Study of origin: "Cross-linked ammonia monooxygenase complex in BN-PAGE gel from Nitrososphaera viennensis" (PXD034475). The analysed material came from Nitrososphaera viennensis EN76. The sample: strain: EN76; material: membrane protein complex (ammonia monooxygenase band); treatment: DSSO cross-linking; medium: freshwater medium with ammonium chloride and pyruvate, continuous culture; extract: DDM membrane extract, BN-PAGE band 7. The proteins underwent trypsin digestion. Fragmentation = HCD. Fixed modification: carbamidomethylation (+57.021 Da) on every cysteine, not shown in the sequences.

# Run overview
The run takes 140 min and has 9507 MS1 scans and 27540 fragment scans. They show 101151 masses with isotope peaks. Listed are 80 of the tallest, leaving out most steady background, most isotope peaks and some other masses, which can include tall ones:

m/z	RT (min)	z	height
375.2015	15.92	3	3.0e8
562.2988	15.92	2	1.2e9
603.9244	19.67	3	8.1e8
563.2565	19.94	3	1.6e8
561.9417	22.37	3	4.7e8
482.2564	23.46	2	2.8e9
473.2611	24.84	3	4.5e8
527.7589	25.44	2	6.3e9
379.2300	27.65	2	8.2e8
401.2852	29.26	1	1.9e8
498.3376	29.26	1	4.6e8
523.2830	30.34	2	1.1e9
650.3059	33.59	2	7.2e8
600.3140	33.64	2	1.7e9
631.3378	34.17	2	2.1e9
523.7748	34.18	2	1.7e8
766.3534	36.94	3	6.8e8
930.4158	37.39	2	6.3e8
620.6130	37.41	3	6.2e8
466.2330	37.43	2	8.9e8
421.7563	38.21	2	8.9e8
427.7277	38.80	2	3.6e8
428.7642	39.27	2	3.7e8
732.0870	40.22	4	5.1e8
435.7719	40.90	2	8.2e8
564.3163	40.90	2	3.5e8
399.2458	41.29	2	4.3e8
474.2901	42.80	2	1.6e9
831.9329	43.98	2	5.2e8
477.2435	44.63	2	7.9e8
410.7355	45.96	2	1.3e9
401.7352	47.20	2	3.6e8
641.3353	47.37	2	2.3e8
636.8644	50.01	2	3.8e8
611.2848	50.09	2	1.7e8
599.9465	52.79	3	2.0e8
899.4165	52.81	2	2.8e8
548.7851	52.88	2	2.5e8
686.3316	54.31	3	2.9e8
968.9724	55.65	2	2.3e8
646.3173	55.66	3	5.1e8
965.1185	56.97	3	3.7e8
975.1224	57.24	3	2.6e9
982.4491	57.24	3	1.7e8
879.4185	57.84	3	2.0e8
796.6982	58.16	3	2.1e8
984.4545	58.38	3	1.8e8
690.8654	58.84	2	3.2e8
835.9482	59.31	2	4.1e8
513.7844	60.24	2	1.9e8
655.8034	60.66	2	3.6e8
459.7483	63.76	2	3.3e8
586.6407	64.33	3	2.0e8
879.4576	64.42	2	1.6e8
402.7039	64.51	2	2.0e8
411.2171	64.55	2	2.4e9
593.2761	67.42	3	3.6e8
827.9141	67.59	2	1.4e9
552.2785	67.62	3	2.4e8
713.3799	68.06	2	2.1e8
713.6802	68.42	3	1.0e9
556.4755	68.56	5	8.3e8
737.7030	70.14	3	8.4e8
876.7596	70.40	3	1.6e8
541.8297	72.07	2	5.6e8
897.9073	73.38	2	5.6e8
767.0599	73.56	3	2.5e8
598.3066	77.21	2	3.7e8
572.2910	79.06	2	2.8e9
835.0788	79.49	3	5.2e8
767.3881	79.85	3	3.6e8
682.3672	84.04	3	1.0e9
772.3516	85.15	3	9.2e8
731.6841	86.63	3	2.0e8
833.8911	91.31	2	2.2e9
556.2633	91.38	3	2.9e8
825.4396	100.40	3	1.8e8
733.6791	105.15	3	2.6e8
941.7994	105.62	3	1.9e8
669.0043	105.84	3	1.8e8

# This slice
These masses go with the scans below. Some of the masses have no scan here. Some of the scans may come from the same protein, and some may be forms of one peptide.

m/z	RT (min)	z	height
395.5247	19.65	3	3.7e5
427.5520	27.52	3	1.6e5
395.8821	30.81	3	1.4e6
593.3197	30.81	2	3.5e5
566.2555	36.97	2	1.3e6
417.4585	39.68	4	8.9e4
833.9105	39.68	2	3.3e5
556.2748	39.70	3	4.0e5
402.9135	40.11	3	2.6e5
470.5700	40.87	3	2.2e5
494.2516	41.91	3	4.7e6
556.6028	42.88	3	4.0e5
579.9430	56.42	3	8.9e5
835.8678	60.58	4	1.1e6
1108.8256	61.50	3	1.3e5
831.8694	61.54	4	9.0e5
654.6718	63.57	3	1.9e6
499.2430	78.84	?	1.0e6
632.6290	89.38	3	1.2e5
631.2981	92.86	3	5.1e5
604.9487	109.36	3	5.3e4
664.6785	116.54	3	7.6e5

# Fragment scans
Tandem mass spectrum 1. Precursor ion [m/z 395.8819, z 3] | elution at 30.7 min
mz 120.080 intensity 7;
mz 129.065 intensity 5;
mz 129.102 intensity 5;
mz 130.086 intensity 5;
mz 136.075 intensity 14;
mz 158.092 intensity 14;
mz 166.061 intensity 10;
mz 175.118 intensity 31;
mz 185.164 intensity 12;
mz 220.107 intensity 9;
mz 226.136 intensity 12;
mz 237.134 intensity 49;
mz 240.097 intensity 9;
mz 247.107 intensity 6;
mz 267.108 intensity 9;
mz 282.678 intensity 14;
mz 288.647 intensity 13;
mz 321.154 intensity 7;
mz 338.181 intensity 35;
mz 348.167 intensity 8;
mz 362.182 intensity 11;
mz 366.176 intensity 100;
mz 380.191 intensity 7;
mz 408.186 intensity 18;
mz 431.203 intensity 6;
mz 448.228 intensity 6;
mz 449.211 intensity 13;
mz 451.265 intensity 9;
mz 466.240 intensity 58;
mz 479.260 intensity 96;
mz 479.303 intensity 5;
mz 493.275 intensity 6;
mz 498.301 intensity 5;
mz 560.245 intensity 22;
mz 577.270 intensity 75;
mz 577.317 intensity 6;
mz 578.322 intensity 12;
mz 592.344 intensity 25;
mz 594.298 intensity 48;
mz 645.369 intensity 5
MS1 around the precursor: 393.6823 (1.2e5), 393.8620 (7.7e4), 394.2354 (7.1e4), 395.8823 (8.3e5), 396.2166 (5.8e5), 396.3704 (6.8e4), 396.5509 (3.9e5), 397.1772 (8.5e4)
Candidate peptides:
1. VHELIQQYR (high)
Source protein: Multifunctional fusion protein (rpoA, A0A060HJ87)
Fragment ions:
mz 120.080 intensity 7 none;
mz 129.065 intensity 5 none;
mz 129.102 intensity 5 none;
mz 130.086 intensity 5 none;
mz 136.075 intensity 14 Y immonium;
mz 158.092 intensity 14 y1-NH3;
mz 166.061 intensity 10 none;
mz 175.118 intensity 31 y1;
mz 185.164 intensity 12 none;
mz 220.107 intensity 9 none;
mz 226.136 intensity 12 none;
mz 237.134 intensity 49 b2;
mz 240.097 intensity 9 none;
mz 247.107 intensity 6 none;
mz 267.108 intensity 9 internal HE;
mz 282.678 intensity 14 none;
mz 288.647 intensity 13 none;
mz 321.154 intensity 7 y2-NH3;
mz 338.181 intensity 35 y2;
mz 348.167 intensity 8 b3-H2O;
mz 362.182 intensity 11 internal HEL-H2O;
mz 366.176 intensity 100 b3;
mz 380.191 intensity 7 internal HEL;
mz 408.186 intensity 18 none;
mz 431.203 intensity 6 none;
mz 448.228 intensity 6 y3-H2O;
mz 449.211 intensity 13 y3-NH3;
mz 451.265 intensity 9 a4;
mz 466.240 intensity 58 y3;
mz 479.260 intensity 96 b4;
mz 479.303 intensity 5 none;
mz 493.275 intensity 6 internal HELI;
mz 498.301 intensity 5 none;
mz 560.245 intensity 22 none;
mz 577.270 intensity 75 y4-NH3;
mz 577.317 intensity 6 none;
mz 578.322 intensity 12 none;
mz 592.344 intensity 25 b5;
mz 594.298 intensity 48 y4;
mz 645.369 intensity 5 none

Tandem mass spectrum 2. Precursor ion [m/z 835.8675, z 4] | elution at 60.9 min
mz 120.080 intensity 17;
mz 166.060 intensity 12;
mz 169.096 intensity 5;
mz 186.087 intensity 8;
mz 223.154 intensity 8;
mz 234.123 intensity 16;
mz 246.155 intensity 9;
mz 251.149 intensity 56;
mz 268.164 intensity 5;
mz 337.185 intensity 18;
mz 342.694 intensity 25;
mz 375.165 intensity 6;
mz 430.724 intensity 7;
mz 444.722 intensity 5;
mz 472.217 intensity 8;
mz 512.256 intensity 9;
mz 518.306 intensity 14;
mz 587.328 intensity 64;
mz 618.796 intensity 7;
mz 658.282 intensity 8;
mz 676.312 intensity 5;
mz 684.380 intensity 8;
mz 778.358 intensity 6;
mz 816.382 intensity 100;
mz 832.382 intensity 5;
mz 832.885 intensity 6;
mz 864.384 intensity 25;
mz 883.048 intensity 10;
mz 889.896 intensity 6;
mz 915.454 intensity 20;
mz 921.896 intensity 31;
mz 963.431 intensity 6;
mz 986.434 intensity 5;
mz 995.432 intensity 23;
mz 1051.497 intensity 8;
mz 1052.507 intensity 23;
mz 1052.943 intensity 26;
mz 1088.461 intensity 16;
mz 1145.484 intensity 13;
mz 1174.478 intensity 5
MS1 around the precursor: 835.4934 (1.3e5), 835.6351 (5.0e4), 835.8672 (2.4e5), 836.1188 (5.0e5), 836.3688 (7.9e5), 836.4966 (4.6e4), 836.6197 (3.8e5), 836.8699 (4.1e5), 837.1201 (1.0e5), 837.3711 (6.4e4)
Candidate peptides:
1. LHPAVCP(ox)PYNADFDGDEM(ox)NLHVPQSEEAR (very low)
2. LHPAVCPP(ox)YNADFDGDEM(ox)NLHVPQSEEAR (very low)
Too few site-determining ions to place the modification firmly.
Source protein: Multifunctional fusion protein (rpoA, A0A060HJ87), if the peptide is right
Fragment ions, assuming the first:
mz 120.080 intensity 17 F immonium;
mz 166.060 intensity 12 none;
mz 169.096 intensity 5 internal PA;
mz 186.087 intensity 8 internal NA;
mz 223.154 intensity 8 a2;
mz 234.123 intensity 16 none;
mz 246.155 intensity 9 y2;
mz 251.149 intensity 56 b2;
mz 268.164 intensity 5 internal PAV;
mz 337.185 intensity 18 none;
mz 342.694 intensity 25 none;
mz 375.165 intensity 6 internal PYN;
mz 430.724 intensity 7 none;
mz 444.722 intensity 5 b8++;
mz 472.217 intensity 8 none;
mz 512.256 intensity 9 none;
mz 518.306 intensity 14 b5;
mz 587.328 intensity 64 none;
mz 618.796 intensity 7 b11++;
mz 658.282 intensity 8 none;
mz 676.312 intensity 5 b12++;
mz 684.380 intensity 8 none;
mz 778.358 intensity 6 y13++;
mz 816.382 intensity 100 y7;
mz 832.382 intensity 5 y15-CH4SO++;
mz 832.885 intensity 6 y15-CH4SO++ isotope;
mz 864.384 intensity 25 y15++;
mz 883.048 intensity 10 none;
mz 889.896 intensity 6 y16-CH4SO++;
mz 915.454 intensity 20 y8;
mz 921.896 intensity 31 y16++;
mz 963.431 intensity 6 y17-CH4SO++;
mz 986.434 intensity 5 y17-H2O++;
mz 995.432 intensity 23 y17++;
mz 1051.497 intensity 8 b9;
mz 1052.507 intensity 23 y9;
mz 1052.943 intensity 26 y18++;
mz 1088.461 intensity 16 none;
mz 1145.484 intensity 13 y20++;
mz 1174.478 intensity 5 none

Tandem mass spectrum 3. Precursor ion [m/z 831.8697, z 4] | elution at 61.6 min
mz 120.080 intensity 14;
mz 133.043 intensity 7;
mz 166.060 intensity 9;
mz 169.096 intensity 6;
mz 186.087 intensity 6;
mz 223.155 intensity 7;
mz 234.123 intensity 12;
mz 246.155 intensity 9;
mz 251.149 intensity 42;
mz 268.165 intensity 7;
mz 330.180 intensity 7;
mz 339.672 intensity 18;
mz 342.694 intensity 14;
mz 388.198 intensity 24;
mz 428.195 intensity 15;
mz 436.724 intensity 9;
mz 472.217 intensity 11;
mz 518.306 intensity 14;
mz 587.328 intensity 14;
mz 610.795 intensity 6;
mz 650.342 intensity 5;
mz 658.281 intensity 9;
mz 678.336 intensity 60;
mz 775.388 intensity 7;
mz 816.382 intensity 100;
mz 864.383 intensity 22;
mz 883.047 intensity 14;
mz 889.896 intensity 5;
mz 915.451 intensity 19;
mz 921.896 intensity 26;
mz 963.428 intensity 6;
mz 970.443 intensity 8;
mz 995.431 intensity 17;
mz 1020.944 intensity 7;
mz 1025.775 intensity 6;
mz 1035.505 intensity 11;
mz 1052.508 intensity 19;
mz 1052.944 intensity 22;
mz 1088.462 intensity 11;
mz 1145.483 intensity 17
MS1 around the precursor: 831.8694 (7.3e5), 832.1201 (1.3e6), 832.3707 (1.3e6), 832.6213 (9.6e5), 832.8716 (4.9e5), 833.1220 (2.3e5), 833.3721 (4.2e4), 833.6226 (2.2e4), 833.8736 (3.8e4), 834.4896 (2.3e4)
Candidate peptides:
1. LHPAVCPPYNADFDGDEM(ox)NLHVPQSEEAR (high)
Source protein: Multifunctional fusion protein (rpoA, A0A060HJ87)
Fragment ions:
mz 120.080 intensity 14 F immonium;
mz 133.043 intensity 7 C(cam) immonium;
mz 166.060 intensity 9 none;
mz 169.096 intensity 6 internal PA;
mz 186.087 intensity 6 internal NA;
mz 223.155 intensity 7 a2;
mz 234.123 intensity 12 none;
mz 246.155 intensity 9 y2;
mz 251.149 intensity 42 b2;
mz 268.165 intensity 7 internal PAV;
mz 330.180 intensity 7 none;
mz 339.672 intensity 18 b6++;
mz 342.694 intensity 14 none;
mz 388.198 intensity 24 b7++;
mz 428.195 intensity 15 internal PAVC;
mz 436.724 intensity 9 b8++;
mz 472.217 intensity 11 internal PPYN;
mz 518.306 intensity 14 b5;
mz 587.328 intensity 14 none;
mz 610.795 intensity 6 b11++;
mz 650.342 intensity 5 a6;
mz 658.281 intensity 9 internal PPYNAD;
mz 678.336 intensity 60 b6;
mz 775.388 intensity 7 b7;
mz 816.382 intensity 100 y7;
mz 864.383 intensity 22 y15++;
mz 883.047 intensity 14 y23+++;
mz 889.896 intensity 5 y16-CH4SO++;
mz 915.451 intensity 19 y8;
mz 921.896 intensity 26 y16++;
mz 963.428 intensity 6 y17-CH4SO++;
mz 970.443 intensity 8 none;
mz 995.431 intensity 17 y17++;
mz 1020.944 intensity 7 y18-CH4SO++;
mz 1025.775 intensity 6 none;
mz 1035.505 intensity 11 b9;
mz 1052.508 intensity 19 y9;
mz 1052.944 intensity 22 y18++;
mz 1088.462 intensity 11 y19++;
mz 1145.483 intensity 17 y20++

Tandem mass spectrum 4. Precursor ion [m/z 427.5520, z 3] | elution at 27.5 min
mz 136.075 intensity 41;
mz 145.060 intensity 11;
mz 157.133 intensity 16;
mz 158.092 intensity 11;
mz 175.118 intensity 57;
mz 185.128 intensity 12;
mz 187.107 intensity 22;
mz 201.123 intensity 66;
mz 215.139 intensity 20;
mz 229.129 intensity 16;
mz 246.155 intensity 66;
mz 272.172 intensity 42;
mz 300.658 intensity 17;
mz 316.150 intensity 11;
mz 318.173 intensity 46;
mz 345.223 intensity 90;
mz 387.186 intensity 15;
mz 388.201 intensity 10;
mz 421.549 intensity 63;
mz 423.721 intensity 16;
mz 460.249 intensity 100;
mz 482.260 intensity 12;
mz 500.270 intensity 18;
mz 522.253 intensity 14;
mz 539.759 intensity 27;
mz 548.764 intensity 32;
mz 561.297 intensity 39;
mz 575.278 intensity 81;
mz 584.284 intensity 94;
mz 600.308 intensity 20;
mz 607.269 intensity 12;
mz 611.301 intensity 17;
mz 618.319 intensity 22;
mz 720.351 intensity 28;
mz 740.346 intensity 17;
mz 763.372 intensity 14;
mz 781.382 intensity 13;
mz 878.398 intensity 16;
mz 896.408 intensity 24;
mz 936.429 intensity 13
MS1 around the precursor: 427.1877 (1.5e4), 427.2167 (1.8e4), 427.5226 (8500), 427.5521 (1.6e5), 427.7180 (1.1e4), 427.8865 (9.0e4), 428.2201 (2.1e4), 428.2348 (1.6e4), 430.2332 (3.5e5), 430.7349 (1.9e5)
Candidate peptides:
1. IAK(lac)DYGTDVAR (medium)
Source protein: Multifunctional fusion protein (rpoA, A0A060HJ87), if the peptide is right
Fragment ions:
mz 136.075 intensity 41 Y immonium;
mz 145.060 intensity 11 none;
mz 157.133 intensity 16 a2;
mz 158.092 intensity 11 y1-NH3;
mz 175.118 intensity 57 y1;
mz 185.128 intensity 12 b2;
mz 187.107 intensity 22 none;
mz 201.123 intensity 66 none;
mz 215.139 intensity 20 none;
mz 229.129 intensity 16 y2-NH3;
mz 246.155 intensity 66 y2;
mz 272.172 intensity 42 none;
mz 300.658 intensity 17 y6-H2O++;
mz 316.150 intensity 11 internal K(lac)D;
mz 318.173 intensity 46 none;
mz 345.223 intensity 90 y3;
mz 387.186 intensity 15 internal AK(lac)D;
mz 388.201 intensity 10 none;
mz 421.549 intensity 63 precursor-H2O+++;
mz 423.721 intensity 16 none;
mz 460.249 intensity 100 y4;
mz 482.260 intensity 12 b4-H2O;
mz 500.270 intensity 18 b4;
mz 522.253 intensity 14 none;
mz 539.759 intensity 27 y9-H2O++;
mz 548.764 intensity 32 y9++;
mz 561.297 intensity 39 y5;
mz 575.278 intensity 81 y10-H2O++;
mz 584.284 intensity 94 y10++;
mz 600.308 intensity 20 y6-H2O;
mz 607.269 intensity 12 none;
mz 611.301 intensity 17 none;
mz 618.319 intensity 22 y6;
mz 720.351 intensity 28 b6;
mz 740.346 intensity 17 none;
mz 763.372 intensity 14 y7-H2O;
mz 781.382 intensity 13 y7;
mz 878.398 intensity 16 y8-H2O;
mz 896.408 intensity 24 y8;
mz 936.429 intensity 13 b8

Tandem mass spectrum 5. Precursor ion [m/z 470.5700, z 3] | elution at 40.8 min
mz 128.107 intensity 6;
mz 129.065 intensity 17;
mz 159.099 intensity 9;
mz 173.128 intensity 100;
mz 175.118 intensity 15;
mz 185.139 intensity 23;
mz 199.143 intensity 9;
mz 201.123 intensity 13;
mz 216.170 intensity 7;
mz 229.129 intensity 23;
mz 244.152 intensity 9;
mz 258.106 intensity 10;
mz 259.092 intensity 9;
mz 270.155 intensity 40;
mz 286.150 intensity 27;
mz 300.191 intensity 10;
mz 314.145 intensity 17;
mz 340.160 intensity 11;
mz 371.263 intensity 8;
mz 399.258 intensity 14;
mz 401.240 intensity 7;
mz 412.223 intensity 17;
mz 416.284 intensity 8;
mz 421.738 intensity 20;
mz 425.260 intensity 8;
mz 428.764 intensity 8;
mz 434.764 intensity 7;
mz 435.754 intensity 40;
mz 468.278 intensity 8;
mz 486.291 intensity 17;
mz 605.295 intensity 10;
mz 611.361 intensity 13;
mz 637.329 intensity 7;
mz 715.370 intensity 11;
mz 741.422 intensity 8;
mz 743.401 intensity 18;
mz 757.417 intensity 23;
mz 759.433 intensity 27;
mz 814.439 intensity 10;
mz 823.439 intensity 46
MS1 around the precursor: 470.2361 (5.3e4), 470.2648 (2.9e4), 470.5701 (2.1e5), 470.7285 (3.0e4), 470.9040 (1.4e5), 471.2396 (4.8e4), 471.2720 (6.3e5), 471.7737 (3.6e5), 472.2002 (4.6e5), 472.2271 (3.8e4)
Candidate peptides:
1. SIGAEEPDSVLHR (medium)
Source protein: Multifunctional fusion protein (rpoA, A0A060HJ87), if the peptide is right
Fragment ions:
mz 128.107 intensity 6 none;
mz 129.065 intensity 17 none;
mz 159.099 intensity 9 none;
mz 173.128 intensity 100 a2;
mz 175.118 intensity 15 y1;
mz 185.139 intensity 23 none;
mz 199.143 intensity 9 none;
mz 201.123 intensity 13 b2;
mz 216.170 intensity 7 none;
mz 229.129 intensity 23 none;
mz 244.152 intensity 9 none;
mz 258.106 intensity 10 internal GAE;
mz 259.092 intensity 9 none;
mz 270.155 intensity 40 none;
mz 286.150 intensity 27 none;
mz 300.191 intensity 10 internal SVL;
mz 314.145 intensity 17 none;
mz 340.160 intensity 11 none;
mz 371.263 intensity 8 none;
mz 399.258 intensity 14 none;
mz 401.240 intensity 7 none;
mz 412.223 intensity 17 y7++;
mz 416.284 intensity 8 none;
mz 421.738 intensity 20 none;
mz 425.260 intensity 8 y3;
mz 428.764 intensity 8 none;
mz 434.764 intensity 7 none;
mz 435.754 intensity 40 none;
mz 468.278 intensity 8 none;
mz 486.291 intensity 17 none;
mz 605.295 intensity 10 y11++;
mz 611.361 intensity 13 y5;
mz 637.329 intensity 7 none;
mz 715.370 intensity 11 none;
mz 741.422 intensity 8 none;
mz 743.401 intensity 18 none;
mz 757.417 intensity 23 none;
mz 759.433 intensity 27 none;
mz 814.439 intensity 10 none;
mz 823.439 intensity 46 y7

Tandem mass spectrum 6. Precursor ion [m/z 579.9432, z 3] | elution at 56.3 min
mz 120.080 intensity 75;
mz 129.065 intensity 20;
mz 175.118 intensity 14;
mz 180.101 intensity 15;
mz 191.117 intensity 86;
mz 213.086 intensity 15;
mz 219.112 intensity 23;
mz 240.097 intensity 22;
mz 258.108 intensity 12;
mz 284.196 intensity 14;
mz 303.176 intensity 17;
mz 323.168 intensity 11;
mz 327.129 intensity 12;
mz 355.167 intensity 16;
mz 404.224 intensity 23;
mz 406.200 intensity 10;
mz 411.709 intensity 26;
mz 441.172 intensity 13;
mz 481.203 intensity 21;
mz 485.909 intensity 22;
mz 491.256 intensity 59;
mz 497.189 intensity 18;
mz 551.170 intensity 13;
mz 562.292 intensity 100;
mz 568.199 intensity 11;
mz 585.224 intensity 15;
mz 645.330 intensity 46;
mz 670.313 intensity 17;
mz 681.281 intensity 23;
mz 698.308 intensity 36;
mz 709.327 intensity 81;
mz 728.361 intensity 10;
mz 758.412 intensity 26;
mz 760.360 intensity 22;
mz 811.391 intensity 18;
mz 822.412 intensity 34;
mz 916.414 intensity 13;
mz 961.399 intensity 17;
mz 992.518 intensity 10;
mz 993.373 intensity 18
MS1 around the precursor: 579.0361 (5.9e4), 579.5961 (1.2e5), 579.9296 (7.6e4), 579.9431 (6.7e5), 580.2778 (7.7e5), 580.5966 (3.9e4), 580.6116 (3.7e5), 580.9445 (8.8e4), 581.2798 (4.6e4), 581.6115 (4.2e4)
Candidate peptides:
1. AFPDNNSGIIM(ox)ASTGAR (high)
Source protein: Multifunctional fusion protein (rpoA, A0A060HJ87)
Fragment ions:
mz 120.080 intensity 75 F immonium;
mz 129.065 intensity 20 internal GA;
mz 175.118 intensity 14 y1;
mz 180.101 intensity 15 none;
mz 191.117 intensity 86 a2;
mz 213.086 intensity 15 internal PD;
mz 219.112 intensity 23 b2;
mz 240.097 intensity 22 none;
mz 258.108 intensity 12 none;
mz 284.196 intensity 14 internal GII;
mz 303.176 intensity 17 y3;
mz 323.168 intensity 11 y7-CH4SO++;
mz 327.129 intensity 12 internal PDN;
mz 355.167 intensity 16 y7++;
mz 404.224 intensity 23 y4;
mz 406.200 intensity 10 none;
mz 411.709 intensity 26 y8++;
mz 441.172 intensity 13 internal PDNN;
mz 481.203 intensity 21 none;
mz 485.909 intensity 22 none;
mz 491.256 intensity 59 y5;
mz 497.189 intensity 18 none;
mz 551.170 intensity 13 none;
mz 562.292 intensity 100 y6;
mz 568.199 intensity 11 none;
mz 585.224 intensity 15 internal PDNNSG;
mz 645.330 intensity 46 y7-CH4SO;
mz 670.313 intensity 17 none;
mz 681.281 intensity 23 none;
mz 698.308 intensity 36 none;
mz 709.327 intensity 81 y7;
mz 728.361 intensity 10 y15-CH4SO++;
mz 758.412 intensity 26 y8-CH4SO;
mz 760.360 intensity 22 y15++;
mz 811.391 intensity 18 none;
mz 822.412 intensity 34 y8;
mz 916.414 intensity 13 b9;
mz 961.399 intensity 17 none;
mz 992.518 intensity 10 y10;
mz 993.373 intensity 18 none

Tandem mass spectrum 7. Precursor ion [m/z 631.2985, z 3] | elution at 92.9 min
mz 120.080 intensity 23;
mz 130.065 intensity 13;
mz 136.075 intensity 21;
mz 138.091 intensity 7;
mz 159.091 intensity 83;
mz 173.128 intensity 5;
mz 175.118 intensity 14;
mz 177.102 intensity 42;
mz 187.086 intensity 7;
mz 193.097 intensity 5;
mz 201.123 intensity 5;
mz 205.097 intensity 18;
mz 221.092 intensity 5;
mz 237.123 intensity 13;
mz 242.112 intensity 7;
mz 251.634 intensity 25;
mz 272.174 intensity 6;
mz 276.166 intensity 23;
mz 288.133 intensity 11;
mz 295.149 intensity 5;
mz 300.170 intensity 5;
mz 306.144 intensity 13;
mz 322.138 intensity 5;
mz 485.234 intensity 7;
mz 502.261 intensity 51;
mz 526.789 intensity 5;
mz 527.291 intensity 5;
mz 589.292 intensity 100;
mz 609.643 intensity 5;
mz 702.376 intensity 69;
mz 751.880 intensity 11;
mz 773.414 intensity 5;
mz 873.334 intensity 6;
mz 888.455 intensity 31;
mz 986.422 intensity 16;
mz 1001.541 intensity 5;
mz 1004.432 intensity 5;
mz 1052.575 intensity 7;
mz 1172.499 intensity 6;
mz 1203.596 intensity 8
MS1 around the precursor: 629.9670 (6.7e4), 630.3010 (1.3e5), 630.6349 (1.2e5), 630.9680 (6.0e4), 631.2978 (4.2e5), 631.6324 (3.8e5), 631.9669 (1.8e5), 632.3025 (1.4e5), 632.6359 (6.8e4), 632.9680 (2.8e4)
Candidate peptides:
1. GFTYGYSDLWLSPETR (high)
Source protein: Multifunctional fusion protein (rpoA, A0A060HJ87)
Fragment ions:
mz 120.080 intensity 23 F immonium;
mz 130.065 intensity 13 none;
mz 136.075 intensity 21 Y immonium;
mz 138.091 intensity 7 none;
mz 159.091 intensity 83 W immonium;
mz 173.128 intensity 5 internal LS-CO;
mz 175.118 intensity 14 y1;
mz 177.102 intensity 42 a2;
mz 187.086 intensity 7 b2-H2O;
mz 193.097 intensity 5 internal YG-CO;
mz 201.123 intensity 5 internal LS;
mz 205.097 intensity 18 b2;
mz 221.092 intensity 5 internal YG;
mz 237.123 intensity 13 none;
mz 242.112 intensity 7 none;
mz 251.634 intensity 25 y4++;
mz 272.174 intensity 6 internal LW-CO;
mz 276.166 intensity 23 y2;
mz 288.133 intensity 11 b3-H2O;
mz 295.149 intensity 5 y5++;
mz 300.170 intensity 5 internal LW;
mz 306.144 intensity 13 b3;
mz 322.138 intensity 5 internal TYG;
mz 485.234 intensity 7 y4-NH3;
mz 502.261 intensity 51 y4;
mz 526.789 intensity 5 none;
mz 527.291 intensity 5 none;
mz 589.292 intensity 100 y5;
mz 609.643 intensity 5 none;
mz 702.376 intensity 69 y6;
mz 751.880 intensity 11 none;
mz 773.414 intensity 5 none;
mz 873.334 intensity 6 b8-H2O;
mz 888.455 intensity 31 y7;
mz 986.422 intensity 16 b9-H2O;
mz 1001.541 intensity 5 y8;
mz 1004.432 intensity 5 b9;
mz 1052.575 intensity 7 none;
mz 1172.499 intensity 6 b10-H2O;
mz 1203.596 intensity 8 y10

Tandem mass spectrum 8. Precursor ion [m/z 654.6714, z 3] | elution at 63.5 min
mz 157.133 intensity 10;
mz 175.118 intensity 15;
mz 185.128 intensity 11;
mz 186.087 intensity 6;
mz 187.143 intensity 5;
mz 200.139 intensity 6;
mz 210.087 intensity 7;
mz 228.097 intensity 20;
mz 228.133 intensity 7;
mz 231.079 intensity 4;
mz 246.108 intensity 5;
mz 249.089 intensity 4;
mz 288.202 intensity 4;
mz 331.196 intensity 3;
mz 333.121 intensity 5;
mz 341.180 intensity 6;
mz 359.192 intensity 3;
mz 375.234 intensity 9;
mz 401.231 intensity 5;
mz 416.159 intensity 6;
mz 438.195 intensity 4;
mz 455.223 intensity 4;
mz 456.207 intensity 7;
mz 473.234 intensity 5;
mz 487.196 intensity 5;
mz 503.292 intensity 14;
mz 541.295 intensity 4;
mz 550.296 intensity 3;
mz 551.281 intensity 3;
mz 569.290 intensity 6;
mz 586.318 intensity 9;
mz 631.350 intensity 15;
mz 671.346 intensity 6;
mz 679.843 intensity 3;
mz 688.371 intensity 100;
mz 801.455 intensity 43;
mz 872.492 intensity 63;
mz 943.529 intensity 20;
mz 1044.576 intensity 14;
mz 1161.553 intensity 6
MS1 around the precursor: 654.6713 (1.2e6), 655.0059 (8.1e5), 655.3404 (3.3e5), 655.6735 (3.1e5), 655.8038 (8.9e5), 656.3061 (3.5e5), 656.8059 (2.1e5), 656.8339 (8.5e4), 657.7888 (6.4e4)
Candidate peptides:
1. GSTLNIGQM(ox)TAALGQQSIR (high)
Source protein: Multifunctional fusion protein (rpoA, A0A060HJ87)
Fragment ions:
mz 157.133 intensity 10 internal AL-CO;
mz 175.118 intensity 15 y1;
mz 185.128 intensity 11 internal AL;
mz 186.087 intensity 6 internal GQ;
mz 187.143 intensity 5 none;
mz 200.139 intensity 6 internal LN-CO;
mz 210.087 intensity 7 none;
mz 228.097 intensity 20 b3-H2O;
mz 228.133 intensity 7 internal LN;
mz 231.079 intensity 4 internal M(ox)T-H2O;
mz 246.108 intensity 5 b3;
mz 249.089 intensity 4 internal M(ox)T;
mz 288.202 intensity 4 y2;
mz 331.196 intensity 3 a4;
mz 333.121 intensity 5 internal GQM(ox);
mz 341.180 intensity 6 b4-H2O;
mz 359.192 intensity 3 b4;
mz 375.234 intensity 9 y3;
mz 401.231 intensity 5 y7++;
mz 416.159 intensity 6 none;
mz 438.195 intensity 4 none;
mz 455.223 intensity 4 b5-H2O;
mz 456.207 intensity 7 b5-NH3;
mz 473.234 intensity 5 b5;
mz 487.196 intensity 5 none;
mz 503.292 intensity 14 y4;
mz 541.295 intensity 4 none;
mz 550.296 intensity 3 none;
mz 551.281 intensity 3 none;
mz 569.290 intensity 6 b6-NH3;
mz 586.318 intensity 9 b6;
mz 631.350 intensity 15 y5;
mz 671.346 intensity 6 y6-NH3;
mz 679.843 intensity 3 y13-H2O++;
mz 688.371 intensity 100 y6;
mz 801.455 intensity 43 y7;
mz 872.492 intensity 63 y8;
mz 943.529 intensity 20 y9;
mz 1044.576 intensity 14 y10;
mz 1161.553 intensity 6 b12

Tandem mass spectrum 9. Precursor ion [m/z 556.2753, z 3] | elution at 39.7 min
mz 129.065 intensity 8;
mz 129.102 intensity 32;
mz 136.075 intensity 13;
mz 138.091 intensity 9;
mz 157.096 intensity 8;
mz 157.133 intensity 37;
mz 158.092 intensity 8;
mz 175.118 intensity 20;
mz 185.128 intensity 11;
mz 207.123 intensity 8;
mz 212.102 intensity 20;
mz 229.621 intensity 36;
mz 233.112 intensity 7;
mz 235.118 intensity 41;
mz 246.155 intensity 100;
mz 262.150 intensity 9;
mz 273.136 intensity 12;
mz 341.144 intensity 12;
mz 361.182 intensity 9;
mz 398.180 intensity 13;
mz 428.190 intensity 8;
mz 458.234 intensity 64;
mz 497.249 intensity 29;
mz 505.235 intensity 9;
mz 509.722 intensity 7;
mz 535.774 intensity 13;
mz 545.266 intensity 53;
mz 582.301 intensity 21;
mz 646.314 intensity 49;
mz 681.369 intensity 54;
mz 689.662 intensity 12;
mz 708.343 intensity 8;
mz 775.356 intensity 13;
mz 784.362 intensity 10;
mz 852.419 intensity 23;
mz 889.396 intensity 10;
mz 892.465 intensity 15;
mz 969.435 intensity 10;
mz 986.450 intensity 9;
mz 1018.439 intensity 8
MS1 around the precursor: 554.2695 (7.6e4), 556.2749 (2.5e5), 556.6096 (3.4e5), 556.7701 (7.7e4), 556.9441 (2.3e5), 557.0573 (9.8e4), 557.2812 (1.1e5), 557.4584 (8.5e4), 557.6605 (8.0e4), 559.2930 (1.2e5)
Candidate peptides:
1. ALPHYVPNETSPDAR (high)
Source protein: Multifunctional fusion protein (rpoA, A0A060HJ87)
Fragment ions:
mz 129.065 intensity 8 none;
mz 129.102 intensity 32 none;
mz 136.075 intensity 13 Y immonium;
mz 138.091 intensity 9 none;
mz 157.096 intensity 8 none;
mz 157.133 intensity 37 a2;
mz 158.092 intensity 8 y1-NH3;
mz 175.118 intensity 20 y1;
mz 185.128 intensity 11 b2;
mz 207.123 intensity 8 internal PH-CO;
mz 212.102 intensity 20 internal PN;
mz 229.621 intensity 36 y4++;
mz 233.112 intensity 7 none;
mz 235.118 intensity 41 internal PH;
mz 246.155 intensity 100 y2;
mz 262.150 intensity 9 none;
mz 273.136 intensity 12 y5++;
mz 341.144 intensity 12 internal PNE;
mz 361.182 intensity 9 y3;
mz 398.180 intensity 13 internal PHY;
mz 428.190 intensity 8 none;
mz 458.234 intensity 64 y4;
mz 497.249 intensity 29 internal PHYV;
mz 505.235 intensity 9 none;
mz 509.722 intensity 7 none;
mz 535.774 intensity 13 none;
mz 545.266 intensity 53 y5;
mz 582.301 intensity 21 b5;
mz 646.314 intensity 49 y6;
mz 681.369 intensity 54 b6;
mz 689.662 intensity 12 none;
mz 708.343 intensity 8 internal PHYVPN;
mz 775.356 intensity 13 y7;
mz 784.362 intensity 10 none;
mz 852.419 intensity 23 none;
mz 889.396 intensity 10 y8;
mz 892.465 intensity 15 b8;
mz 969.435 intensity 10 none;
mz 986.450 intensity 9 y9;
mz 1018.439 intensity 8 none

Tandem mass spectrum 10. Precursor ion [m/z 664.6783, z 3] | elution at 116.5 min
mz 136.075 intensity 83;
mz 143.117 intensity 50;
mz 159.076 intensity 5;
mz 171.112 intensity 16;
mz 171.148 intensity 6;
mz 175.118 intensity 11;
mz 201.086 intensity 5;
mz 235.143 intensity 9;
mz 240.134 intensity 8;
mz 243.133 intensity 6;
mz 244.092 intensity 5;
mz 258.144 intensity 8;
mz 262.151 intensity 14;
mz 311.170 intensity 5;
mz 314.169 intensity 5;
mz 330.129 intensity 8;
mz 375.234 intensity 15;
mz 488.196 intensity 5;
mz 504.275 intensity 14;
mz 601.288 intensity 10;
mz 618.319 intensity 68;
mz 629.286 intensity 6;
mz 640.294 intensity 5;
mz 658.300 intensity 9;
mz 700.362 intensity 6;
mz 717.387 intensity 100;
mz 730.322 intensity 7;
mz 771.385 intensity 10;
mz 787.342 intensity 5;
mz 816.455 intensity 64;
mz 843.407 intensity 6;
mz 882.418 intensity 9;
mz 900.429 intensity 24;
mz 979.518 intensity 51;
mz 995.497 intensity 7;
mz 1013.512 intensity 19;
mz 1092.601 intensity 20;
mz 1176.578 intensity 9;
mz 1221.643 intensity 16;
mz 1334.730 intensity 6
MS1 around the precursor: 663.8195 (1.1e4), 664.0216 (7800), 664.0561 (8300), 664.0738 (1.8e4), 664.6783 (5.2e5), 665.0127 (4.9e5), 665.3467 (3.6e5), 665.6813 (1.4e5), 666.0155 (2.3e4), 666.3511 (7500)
Candidate peptides:
1. GLSAEEALELYVVNELSR (high)
Source protein: Multifunctional fusion protein (rpoA, A0A060HJ87)
Fragment ions:
mz 136.075 intensity 83 Y immonium;
mz 143.117 intensity 50 a2;
mz 159.076 intensity 5 internal SA;
mz 171.112 intensity 16 b2;
mz 171.148 intensity 6 none;
mz 175.118 intensity 11 y1;
mz 201.086 intensity 5 internal AE;
mz 235.143 intensity 9 none;
mz 240.134 intensity 8 b3-H2O;
mz 243.133 intensity 6 internal LE;
mz 244.092 intensity 5 internal NE;
mz 258.144 intensity 8 b3;
mz 262.151 intensity 14 y2;
mz 311.170 intensity 5 b4-H2O;
mz 314.169 intensity 5 internal EAL;
mz 330.129 intensity 8 internal AEE;
mz 375.234 intensity 15 y3;
mz 488.196 intensity 5 none;
mz 504.275 intensity 14 y4;
mz 601.288 intensity 10 y5-NH3;
mz 618.319 intensity 68 y5;
mz 629.286 intensity 6 none;
mz 640.294 intensity 5 b7-H2O;
mz 658.300 intensity 9 b7;
mz 700.362 intensity 6 y6-NH3;
mz 717.387 intensity 100 y6;
mz 730.322 intensity 7 none;
mz 771.385 intensity 10 b8;
mz 787.342 intensity 5 none;
mz 816.455 intensity 64 y7;
mz 843.407 intensity 6 none;
mz 882.418 intensity 9 b9-H2O;
mz 900.429 intensity 24 b9;
mz 979.518 intensity 51 y8;
mz 995.497 intensity 7 b10-H2O;
mz 1013.512 intensity 19 b10;
mz 1092.601 intensity 20 y9;
mz 1176.578 intensity 9 b11;
mz 1221.643 intensity 16 y10;
mz 1334.730 intensity 6 y11

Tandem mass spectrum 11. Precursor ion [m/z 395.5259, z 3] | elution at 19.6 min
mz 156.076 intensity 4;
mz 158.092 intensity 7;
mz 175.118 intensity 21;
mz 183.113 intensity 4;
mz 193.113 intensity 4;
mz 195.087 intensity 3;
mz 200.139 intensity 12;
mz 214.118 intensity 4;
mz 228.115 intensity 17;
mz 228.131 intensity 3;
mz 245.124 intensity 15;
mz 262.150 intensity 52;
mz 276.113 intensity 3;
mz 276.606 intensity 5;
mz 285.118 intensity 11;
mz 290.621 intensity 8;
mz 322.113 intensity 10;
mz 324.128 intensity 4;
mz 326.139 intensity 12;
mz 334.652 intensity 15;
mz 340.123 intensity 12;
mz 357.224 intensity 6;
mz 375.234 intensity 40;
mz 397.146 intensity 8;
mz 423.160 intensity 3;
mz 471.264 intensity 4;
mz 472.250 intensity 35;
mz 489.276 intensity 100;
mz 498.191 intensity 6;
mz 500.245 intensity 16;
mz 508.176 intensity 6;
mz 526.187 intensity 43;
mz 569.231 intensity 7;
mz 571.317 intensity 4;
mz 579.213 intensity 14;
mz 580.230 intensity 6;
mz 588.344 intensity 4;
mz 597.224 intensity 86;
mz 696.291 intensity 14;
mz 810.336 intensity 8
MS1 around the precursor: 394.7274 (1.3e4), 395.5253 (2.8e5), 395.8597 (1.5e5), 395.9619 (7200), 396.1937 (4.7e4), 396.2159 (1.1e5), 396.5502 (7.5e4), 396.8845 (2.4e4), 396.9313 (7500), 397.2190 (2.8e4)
Candidate peptides:
1. SDHGEAVNISR (high)
Source protein: Multifunctional fusion protein (rpoA, A0A060HJ87)
Fragment ions:
mz 156.076 intensity 4 none;
mz 158.092 intensity 7 y1-NH3;
mz 175.118 intensity 21 y1;
mz 183.113 intensity 4 none;
mz 193.113 intensity 4 none;
mz 195.087 intensity 3 internal HG;
mz 200.139 intensity 12 internal NI-CO;
mz 214.118 intensity 4 internal VN;
mz 228.115 intensity 17 none;
mz 228.131 intensity 3 internal NI;
mz 245.124 intensity 15 y2-NH3;
mz 262.150 intensity 52 y2;
mz 276.113 intensity 3 none;
mz 276.606 intensity 5 none;
mz 285.118 intensity 11 none;
mz 290.621 intensity 8 none;
mz 322.113 intensity 10 b3-H2O;
mz 324.128 intensity 4 internal HGE;
mz 326.139 intensity 12 none;
mz 334.652 intensity 15 none;
mz 340.123 intensity 12 b3;
mz 357.224 intensity 6 y3-H2O;
mz 375.234 intensity 40 y3;
mz 397.146 intensity 8 b4;
mz 423.160 intensity 3 none;
mz 471.264 intensity 4 y4-H2O;
mz 472.250 intensity 35 y4-NH3;
mz 489.276 intensity 100 y4;
mz 498.191 intensity 6 a5;
mz 500.245 intensity 16 none;
mz 508.176 intensity 6 b5-H2O;
mz 526.187 intensity 43 b5;
mz 569.231 intensity 7 a6;
mz 571.317 intensity 4 y5-NH3;
mz 579.213 intensity 14 b6-H2O;
mz 580.230 intensity 6 none;
mz 588.344 intensity 4 y5;
mz 597.224 intensity 86 b6;
mz 696.291 intensity 14 b7;
mz 810.336 intensity 8 b8

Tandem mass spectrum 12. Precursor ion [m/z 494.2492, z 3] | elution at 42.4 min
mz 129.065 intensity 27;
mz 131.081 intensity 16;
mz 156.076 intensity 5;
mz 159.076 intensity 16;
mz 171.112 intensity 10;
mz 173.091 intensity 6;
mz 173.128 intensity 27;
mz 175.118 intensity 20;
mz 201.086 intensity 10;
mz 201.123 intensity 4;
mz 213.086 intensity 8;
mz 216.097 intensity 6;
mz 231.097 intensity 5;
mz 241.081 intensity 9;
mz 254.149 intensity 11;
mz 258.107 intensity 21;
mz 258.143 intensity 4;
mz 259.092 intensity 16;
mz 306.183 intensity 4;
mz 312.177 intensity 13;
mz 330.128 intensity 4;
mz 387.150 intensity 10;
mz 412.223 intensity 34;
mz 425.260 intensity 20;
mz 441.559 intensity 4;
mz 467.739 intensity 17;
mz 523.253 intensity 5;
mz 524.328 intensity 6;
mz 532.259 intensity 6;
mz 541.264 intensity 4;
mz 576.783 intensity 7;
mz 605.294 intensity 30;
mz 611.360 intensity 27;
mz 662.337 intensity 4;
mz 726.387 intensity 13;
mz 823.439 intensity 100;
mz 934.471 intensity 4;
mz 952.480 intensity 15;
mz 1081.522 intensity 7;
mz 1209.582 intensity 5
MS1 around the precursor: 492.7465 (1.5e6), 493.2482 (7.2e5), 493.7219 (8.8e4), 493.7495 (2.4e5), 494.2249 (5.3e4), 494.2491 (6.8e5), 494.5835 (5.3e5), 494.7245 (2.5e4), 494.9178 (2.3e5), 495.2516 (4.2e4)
Candidate peptides:
1. ASIGAEEPDSVLHR (high)
Source protein: Multifunctional fusion protein (rpoA, A0A060HJ87)
Fragment ions:
mz 129.065 intensity 27 internal GA;
mz 131.081 intensity 16 a2;
mz 156.076 intensity 5 none;
mz 159.076 intensity 16 b2;
mz 171.112 intensity 10 internal IG;
mz 173.091 intensity 6 internal AE-CO;
mz 173.128 intensity 27 internal SI-CO;
mz 175.118 intensity 20 y1;
mz 201.086 intensity 10 internal AE;
mz 201.123 intensity 4 internal SI;
mz 213.086 intensity 8 internal PD;
mz 216.097 intensity 6 none;
mz 231.097 intensity 5 internal EE-CO;
mz 241.081 intensity 9 internal EE-H2O;
mz 254.149 intensity 11 b3-H2O;
mz 258.107 intensity 21 internal GAE;
mz 258.143 intensity 4 internal SIG;
mz 259.092 intensity 16 internal EE;
mz 306.183 intensity 4 y5++;
mz 312.177 intensity 13 y2;
mz 330.128 intensity 4 internal AEE;
mz 387.150 intensity 10 internal GAEE;
mz 412.223 intensity 34 y7++;
mz 425.260 intensity 20 y3;
mz 441.559 intensity 4 y12+++;
mz 467.739 intensity 17 y8-H2O++;
mz 523.253 intensity 5 none;
mz 524.328 intensity 6 y4;
mz 532.259 intensity 6 y9-H2O++;
mz 541.264 intensity 4 y9++;
mz 576.783 intensity 7 y10++;
mz 605.294 intensity 30 y11++;
mz 611.360 intensity 27 y5;
mz 662.337 intensity 4 none;
mz 726.387 intensity 13 y6;
mz 823.439 intensity 100 y7;
mz 934.471 intensity 4 y8-H2O;
mz 952.480 intensity 15 y8;
mz 1081.522 intensity 7 y9;
mz 1209.582 intensity 5 y11

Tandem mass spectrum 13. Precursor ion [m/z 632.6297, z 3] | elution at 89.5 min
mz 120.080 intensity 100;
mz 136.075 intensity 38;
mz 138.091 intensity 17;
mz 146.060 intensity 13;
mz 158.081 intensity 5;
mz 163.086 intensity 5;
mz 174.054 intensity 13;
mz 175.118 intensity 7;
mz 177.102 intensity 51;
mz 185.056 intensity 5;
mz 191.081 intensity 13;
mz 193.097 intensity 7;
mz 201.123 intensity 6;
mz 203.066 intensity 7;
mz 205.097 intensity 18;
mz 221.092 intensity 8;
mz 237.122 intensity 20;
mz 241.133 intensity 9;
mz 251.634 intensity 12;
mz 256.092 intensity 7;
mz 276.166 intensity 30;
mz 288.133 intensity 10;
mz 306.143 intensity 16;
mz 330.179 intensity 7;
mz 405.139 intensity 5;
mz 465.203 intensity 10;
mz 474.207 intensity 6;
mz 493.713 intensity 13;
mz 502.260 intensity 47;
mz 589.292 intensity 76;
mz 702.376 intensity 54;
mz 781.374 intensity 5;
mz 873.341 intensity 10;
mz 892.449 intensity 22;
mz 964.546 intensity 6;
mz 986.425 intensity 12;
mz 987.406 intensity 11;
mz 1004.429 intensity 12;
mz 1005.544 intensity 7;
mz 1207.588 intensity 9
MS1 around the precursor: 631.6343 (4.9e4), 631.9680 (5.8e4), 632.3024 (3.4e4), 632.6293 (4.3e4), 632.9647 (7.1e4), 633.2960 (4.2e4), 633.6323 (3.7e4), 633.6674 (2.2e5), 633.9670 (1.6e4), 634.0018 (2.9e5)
Relative to scan 7, this peptide measures about 3.99 Da heavier. The peaks in common include that scan's b3, b9, y1, y2, y4, y4++, y5 and y6. Shifted by that mass: scan 7's y7 to 892.449, y10 to 1207.588.
Candidate peptides:
1. GFTYGYSDLW(kyn)LSPETR (fairly high)
Source protein: Multifunctional fusion protein (rpoA, A0A060HJ87)
Fragment ions:
mz 120.080 intensity 100 F immonium;
mz 136.075 intensity 38 Y immonium;
mz 138.091 intensity 17 none;
mz 146.060 intensity 13 none;
mz 158.081 intensity 5 none;
mz 163.086 intensity 5 none;
mz 174.054 intensity 13 none;
mz 175.118 intensity 7 y1;
mz 177.102 intensity 51 a2;
mz 185.056 intensity 5 internal SD-H2O;
mz 191.081 intensity 13 none;
mz 193.097 intensity 7 internal YG-CO;
mz 201.123 intensity 6 internal LS;
mz 203.066 intensity 7 internal SD;
mz 205.097 intensity 18 b2;
mz 221.092 intensity 8 internal YG;
mz 237.122 intensity 20 none;
mz 241.133 intensity 9 none;
mz 251.634 intensity 12 y4++;
mz 256.092 intensity 7 none;
mz 276.166 intensity 30 y2;
mz 288.133 intensity 10 b3-H2O;
mz 306.143 intensity 16 b3;
mz 330.179 intensity 7 none;
mz 405.139 intensity 5 none;
mz 465.203 intensity 10 none;
mz 474.207 intensity 6 none;
mz 493.713 intensity 13 none;
mz 502.260 intensity 47 y4;
mz 589.292 intensity 76 y5;
mz 702.376 intensity 54 y6;
mz 781.374 intensity 5 none;
mz 873.341 intensity 10 b8-H2O;
mz 892.449 intensity 22 y7;
mz 964.546 intensity 6 none;
mz 986.425 intensity 12 b9-H2O;
mz 987.406 intensity 11 none;
mz 1004.429 intensity 12 b9;
mz 1005.544 intensity 7 none;
mz 1207.588 intensity 9 y10

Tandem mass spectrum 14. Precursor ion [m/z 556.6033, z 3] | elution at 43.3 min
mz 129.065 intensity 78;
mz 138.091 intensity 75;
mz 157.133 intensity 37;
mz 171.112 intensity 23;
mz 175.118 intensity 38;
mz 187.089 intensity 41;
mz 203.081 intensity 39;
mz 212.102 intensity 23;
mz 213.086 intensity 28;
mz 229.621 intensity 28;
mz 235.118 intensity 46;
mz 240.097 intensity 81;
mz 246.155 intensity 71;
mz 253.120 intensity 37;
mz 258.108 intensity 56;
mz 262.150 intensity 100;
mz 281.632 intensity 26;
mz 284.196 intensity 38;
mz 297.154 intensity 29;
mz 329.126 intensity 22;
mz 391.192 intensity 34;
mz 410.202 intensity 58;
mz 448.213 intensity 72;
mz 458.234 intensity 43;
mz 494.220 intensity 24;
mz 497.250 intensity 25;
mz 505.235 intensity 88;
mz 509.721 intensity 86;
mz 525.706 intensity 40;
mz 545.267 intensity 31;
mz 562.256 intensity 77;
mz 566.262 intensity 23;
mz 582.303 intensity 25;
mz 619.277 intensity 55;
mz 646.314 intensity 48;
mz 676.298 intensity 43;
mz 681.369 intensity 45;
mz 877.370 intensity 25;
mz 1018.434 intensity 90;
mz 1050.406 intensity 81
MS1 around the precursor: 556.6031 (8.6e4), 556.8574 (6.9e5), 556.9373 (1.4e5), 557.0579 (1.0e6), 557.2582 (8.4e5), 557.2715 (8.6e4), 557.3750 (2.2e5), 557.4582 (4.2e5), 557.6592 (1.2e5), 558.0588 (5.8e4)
Compared with scan 9, the neutral mass is about 0.98 Da heavier. The peaks in common include that scan's b5, b6, y1, y2, y4, y4++, y5 and y6.
Candidate peptides:
1. ALPHYVPN(deam)ETSPDAR (fairly high)
Source protein: Multifunctional fusion protein (rpoA, A0A060HJ87)
Fragment ions:
mz 129.065 intensity 78 none;
mz 138.091 intensity 75 none;
mz 157.133 intensity 37 a2;
mz 171.112 intensity 23 none;
mz 175.118 intensity 38 y1;
mz 187.089 intensity 41 none;
mz 203.081 intensity 39 none;
mz 212.102 intensity 23 none;
mz 213.086 intensity 28 none;
mz 229.621 intensity 28 y4++;
mz 235.118 intensity 46 none;
mz 240.097 intensity 81 none;
mz 246.155 intensity 71 y2;
mz 253.120 intensity 37 none;
mz 258.108 intensity 56 none;
mz 262.150 intensity 100 none;
mz 281.632 intensity 26 none;
mz 284.196 intensity 38 none;
mz 297.154 intensity 29 none;
mz 329.126 intensity 22 none;
mz 391.192 intensity 34 none;
mz 410.202 intensity 58 none;
mz 448.213 intensity 72 none;
mz 458.234 intensity 43 y4;
mz 494.220 intensity 24 y9++;
mz 497.250 intensity 25 internal PHYV;
mz 505.235 intensity 88 none;
mz 509.721 intensity 86 none;
mz 525.706 intensity 40 none;
mz 545.267 intensity 31 y5;
mz 562.256 intensity 77 none;
mz 566.262 intensity 23 none;
mz 582.303 intensity 25 b5;
mz 619.277 intensity 55 none;
mz 646.314 intensity 48 y6;
mz 676.298 intensity 43 none;
mz 681.369 intensity 45 b6;
mz 877.370 intensity 25 none;
mz 1018.434 intensity 90 none;
mz 1050.406 intensity 81 none

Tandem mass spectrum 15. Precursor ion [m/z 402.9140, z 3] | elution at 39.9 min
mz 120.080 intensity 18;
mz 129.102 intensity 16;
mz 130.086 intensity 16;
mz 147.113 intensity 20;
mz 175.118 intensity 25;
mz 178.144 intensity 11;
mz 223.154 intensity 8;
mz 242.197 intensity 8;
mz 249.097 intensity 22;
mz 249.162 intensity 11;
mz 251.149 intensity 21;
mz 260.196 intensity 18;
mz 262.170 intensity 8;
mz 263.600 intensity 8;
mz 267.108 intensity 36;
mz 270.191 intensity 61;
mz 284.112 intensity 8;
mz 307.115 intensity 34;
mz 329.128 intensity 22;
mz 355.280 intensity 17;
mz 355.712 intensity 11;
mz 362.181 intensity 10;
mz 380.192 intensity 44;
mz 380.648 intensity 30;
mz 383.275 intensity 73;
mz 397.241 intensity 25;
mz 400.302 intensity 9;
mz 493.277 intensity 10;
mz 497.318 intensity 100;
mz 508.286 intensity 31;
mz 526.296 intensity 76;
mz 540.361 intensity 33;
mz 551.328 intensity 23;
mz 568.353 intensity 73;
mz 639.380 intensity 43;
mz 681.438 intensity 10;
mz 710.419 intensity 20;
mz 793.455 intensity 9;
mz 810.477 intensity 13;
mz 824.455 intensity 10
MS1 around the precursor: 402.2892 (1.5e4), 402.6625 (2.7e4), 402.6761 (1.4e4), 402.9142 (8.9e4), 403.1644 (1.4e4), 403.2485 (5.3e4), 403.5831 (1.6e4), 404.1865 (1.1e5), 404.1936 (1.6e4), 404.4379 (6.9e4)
Candidate peptides:
1. RLINALEHLK (high)
Source protein: Multifunctional fusion protein (rpoA, A0A060HJ87)
Fragment ions:
mz 120.080 intensity 18 none;
mz 129.102 intensity 16 y1-H2O;
mz 130.086 intensity 16 y1-NH3;
mz 147.113 intensity 20 y1;
mz 175.118 intensity 25 none;
mz 178.144 intensity 11 none;
mz 223.154 intensity 8 internal HL-CO;
mz 242.197 intensity 8 a2;
mz 249.097 intensity 22 internal EH-H2O;
mz 249.162 intensity 11 b4++;
mz 251.149 intensity 21 internal HL;
mz 260.196 intensity 18 y2;
mz 262.170 intensity 8 none;
mz 263.600 intensity 8 none;
mz 267.108 intensity 36 internal EH;
mz 270.191 intensity 61 b2;
mz 284.112 intensity 8 none;
mz 307.115 intensity 34 none;
mz 329.128 intensity 22 none;
mz 355.280 intensity 17 a3;
mz 355.712 intensity 11 y6++;
mz 362.181 intensity 10 internal LEH-H2O;
mz 380.192 intensity 44 internal LEH;
mz 380.648 intensity 30 none;
mz 383.275 intensity 73 b3;
mz 397.241 intensity 25 precursor-NH3+++;
mz 400.302 intensity 9 none;
mz 493.277 intensity 10 internal LEHL;
mz 497.318 intensity 100 b4;
mz 508.286 intensity 31 y4-H2O;
mz 526.296 intensity 76 y4;
mz 540.361 intensity 33 a5;
mz 551.328 intensity 23 b5-NH3;
mz 568.353 intensity 73 b5;
mz 639.380 intensity 43 y5;
mz 681.438 intensity 10 b6;
mz 710.419 intensity 20 y6;
mz 793.455 intensity 9 b7-NH3;
mz 810.477 intensity 13 b7;
mz 824.455 intensity 10 y7

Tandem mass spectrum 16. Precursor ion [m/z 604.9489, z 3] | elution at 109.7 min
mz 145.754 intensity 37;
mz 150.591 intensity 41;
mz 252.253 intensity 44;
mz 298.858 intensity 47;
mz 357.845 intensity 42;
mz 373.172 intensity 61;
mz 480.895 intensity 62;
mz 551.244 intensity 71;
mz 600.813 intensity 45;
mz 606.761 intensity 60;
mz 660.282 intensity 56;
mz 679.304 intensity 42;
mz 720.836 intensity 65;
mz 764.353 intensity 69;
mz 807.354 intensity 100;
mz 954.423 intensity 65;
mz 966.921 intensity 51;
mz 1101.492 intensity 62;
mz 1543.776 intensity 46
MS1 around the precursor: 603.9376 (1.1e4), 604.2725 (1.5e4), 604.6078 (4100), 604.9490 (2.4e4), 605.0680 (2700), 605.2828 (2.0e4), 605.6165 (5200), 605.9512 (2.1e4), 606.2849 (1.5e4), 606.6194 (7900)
Candidate peptides:
1. DGLSPLEFFFH(ox)AM(ox)GGR (very low)
Source protein: Multifunctional fusion protein (rpoA, A0A060HJ87), if the peptide is right
Fragment ions:
mz 145.754 intensity 37 none;
mz 150.591 intensity 41 none;
mz 252.253 intensity 44 none;
mz 298.858 intensity 47 none;
mz 357.845 intensity 42 none;
mz 373.172 intensity 61 b4;
mz 480.895 intensity 62 none;
mz 551.244 intensity 71 y9++;
mz 600.813 intensity 45 none;
mz 606.761 intensity 60 y10-H2O++;
mz 660.282 intensity 56 y6;
mz 679.304 intensity 42 none;
mz 720.836 intensity 65 y12++;
mz 764.353 intensity 69 y13++;
mz 807.354 intensity 100 y7;
mz 954.423 intensity 65 y8;
mz 966.921 intensity 51 none;
mz 1101.492 intensity 62 y9;
mz 1543.776 intensity 46 none

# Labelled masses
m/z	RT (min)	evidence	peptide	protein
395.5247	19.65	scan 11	SDHGEAVNISR	rpoA
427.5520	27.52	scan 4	IAK(lac)DYGTDVAR (uncertain)	rpoA, if the peptide is right
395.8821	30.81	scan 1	VHELIQQYR	rpoA
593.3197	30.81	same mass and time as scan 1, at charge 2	VHELIQQYR	rpoA
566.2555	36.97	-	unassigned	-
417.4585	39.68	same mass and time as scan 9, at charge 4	ALPHYVPNETSPDAR	rpoA
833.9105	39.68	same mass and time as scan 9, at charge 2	ALPHYVPNETSPDAR	rpoA
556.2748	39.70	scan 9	ALPHYVPNETSPDAR	rpoA
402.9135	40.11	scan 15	RLINALEHLK	rpoA
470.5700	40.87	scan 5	SIGAEEPDSVLHR (uncertain)	rpoA, if the peptide is right
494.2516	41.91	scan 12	ASIGAEEPDSVLHR	rpoA
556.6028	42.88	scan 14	ALPHYVPN(deam)ETSPDAR	rpoA
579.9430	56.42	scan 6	AFPDNNSGIIM(ox)ASTGAR	rpoA
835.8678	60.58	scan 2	LHPAVCP(ox)PYNADFDGDEM(ox)NLHVPQSEEAR (only a guess)	rpoA, if the peptide is right
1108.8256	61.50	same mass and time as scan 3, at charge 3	LHPAVCPPYNADFDGDEM(ox)NLHVPQSEEAR	rpoA
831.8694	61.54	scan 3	LHPAVCPPYNADFDGDEM(ox)NLHVPQSEEAR	rpoA
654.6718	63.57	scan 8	GSTLNIGQM(ox)TAALGQQSIR	rpoA
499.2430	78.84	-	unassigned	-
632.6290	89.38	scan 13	GFTYGYSDLW(kyn)LSPETR	rpoA
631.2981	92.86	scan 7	GFTYGYSDLWLSPETR	rpoA
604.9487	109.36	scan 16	DGLSPLEFFFH(ox)AM(ox)GGR (only a guess)	rpoA, if the peptide is right
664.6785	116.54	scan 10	GLSAEEALELYVVNELSR	rpoA

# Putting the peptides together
- Scans 1, 3, 6, 7, 8, 9, 10, 11, 12, 13, 14 and 15: 10 peptides of Multifunctional fusion protein (rpoA, A0A060HJ87). These scans cover residues 501-529, 651-664, 693-708, 722-730, 739-756, 768-803, 815-829, 872-881 and 910-920 of its 1322 residues. Scans 2, 4, 5 and 16 may belong here too.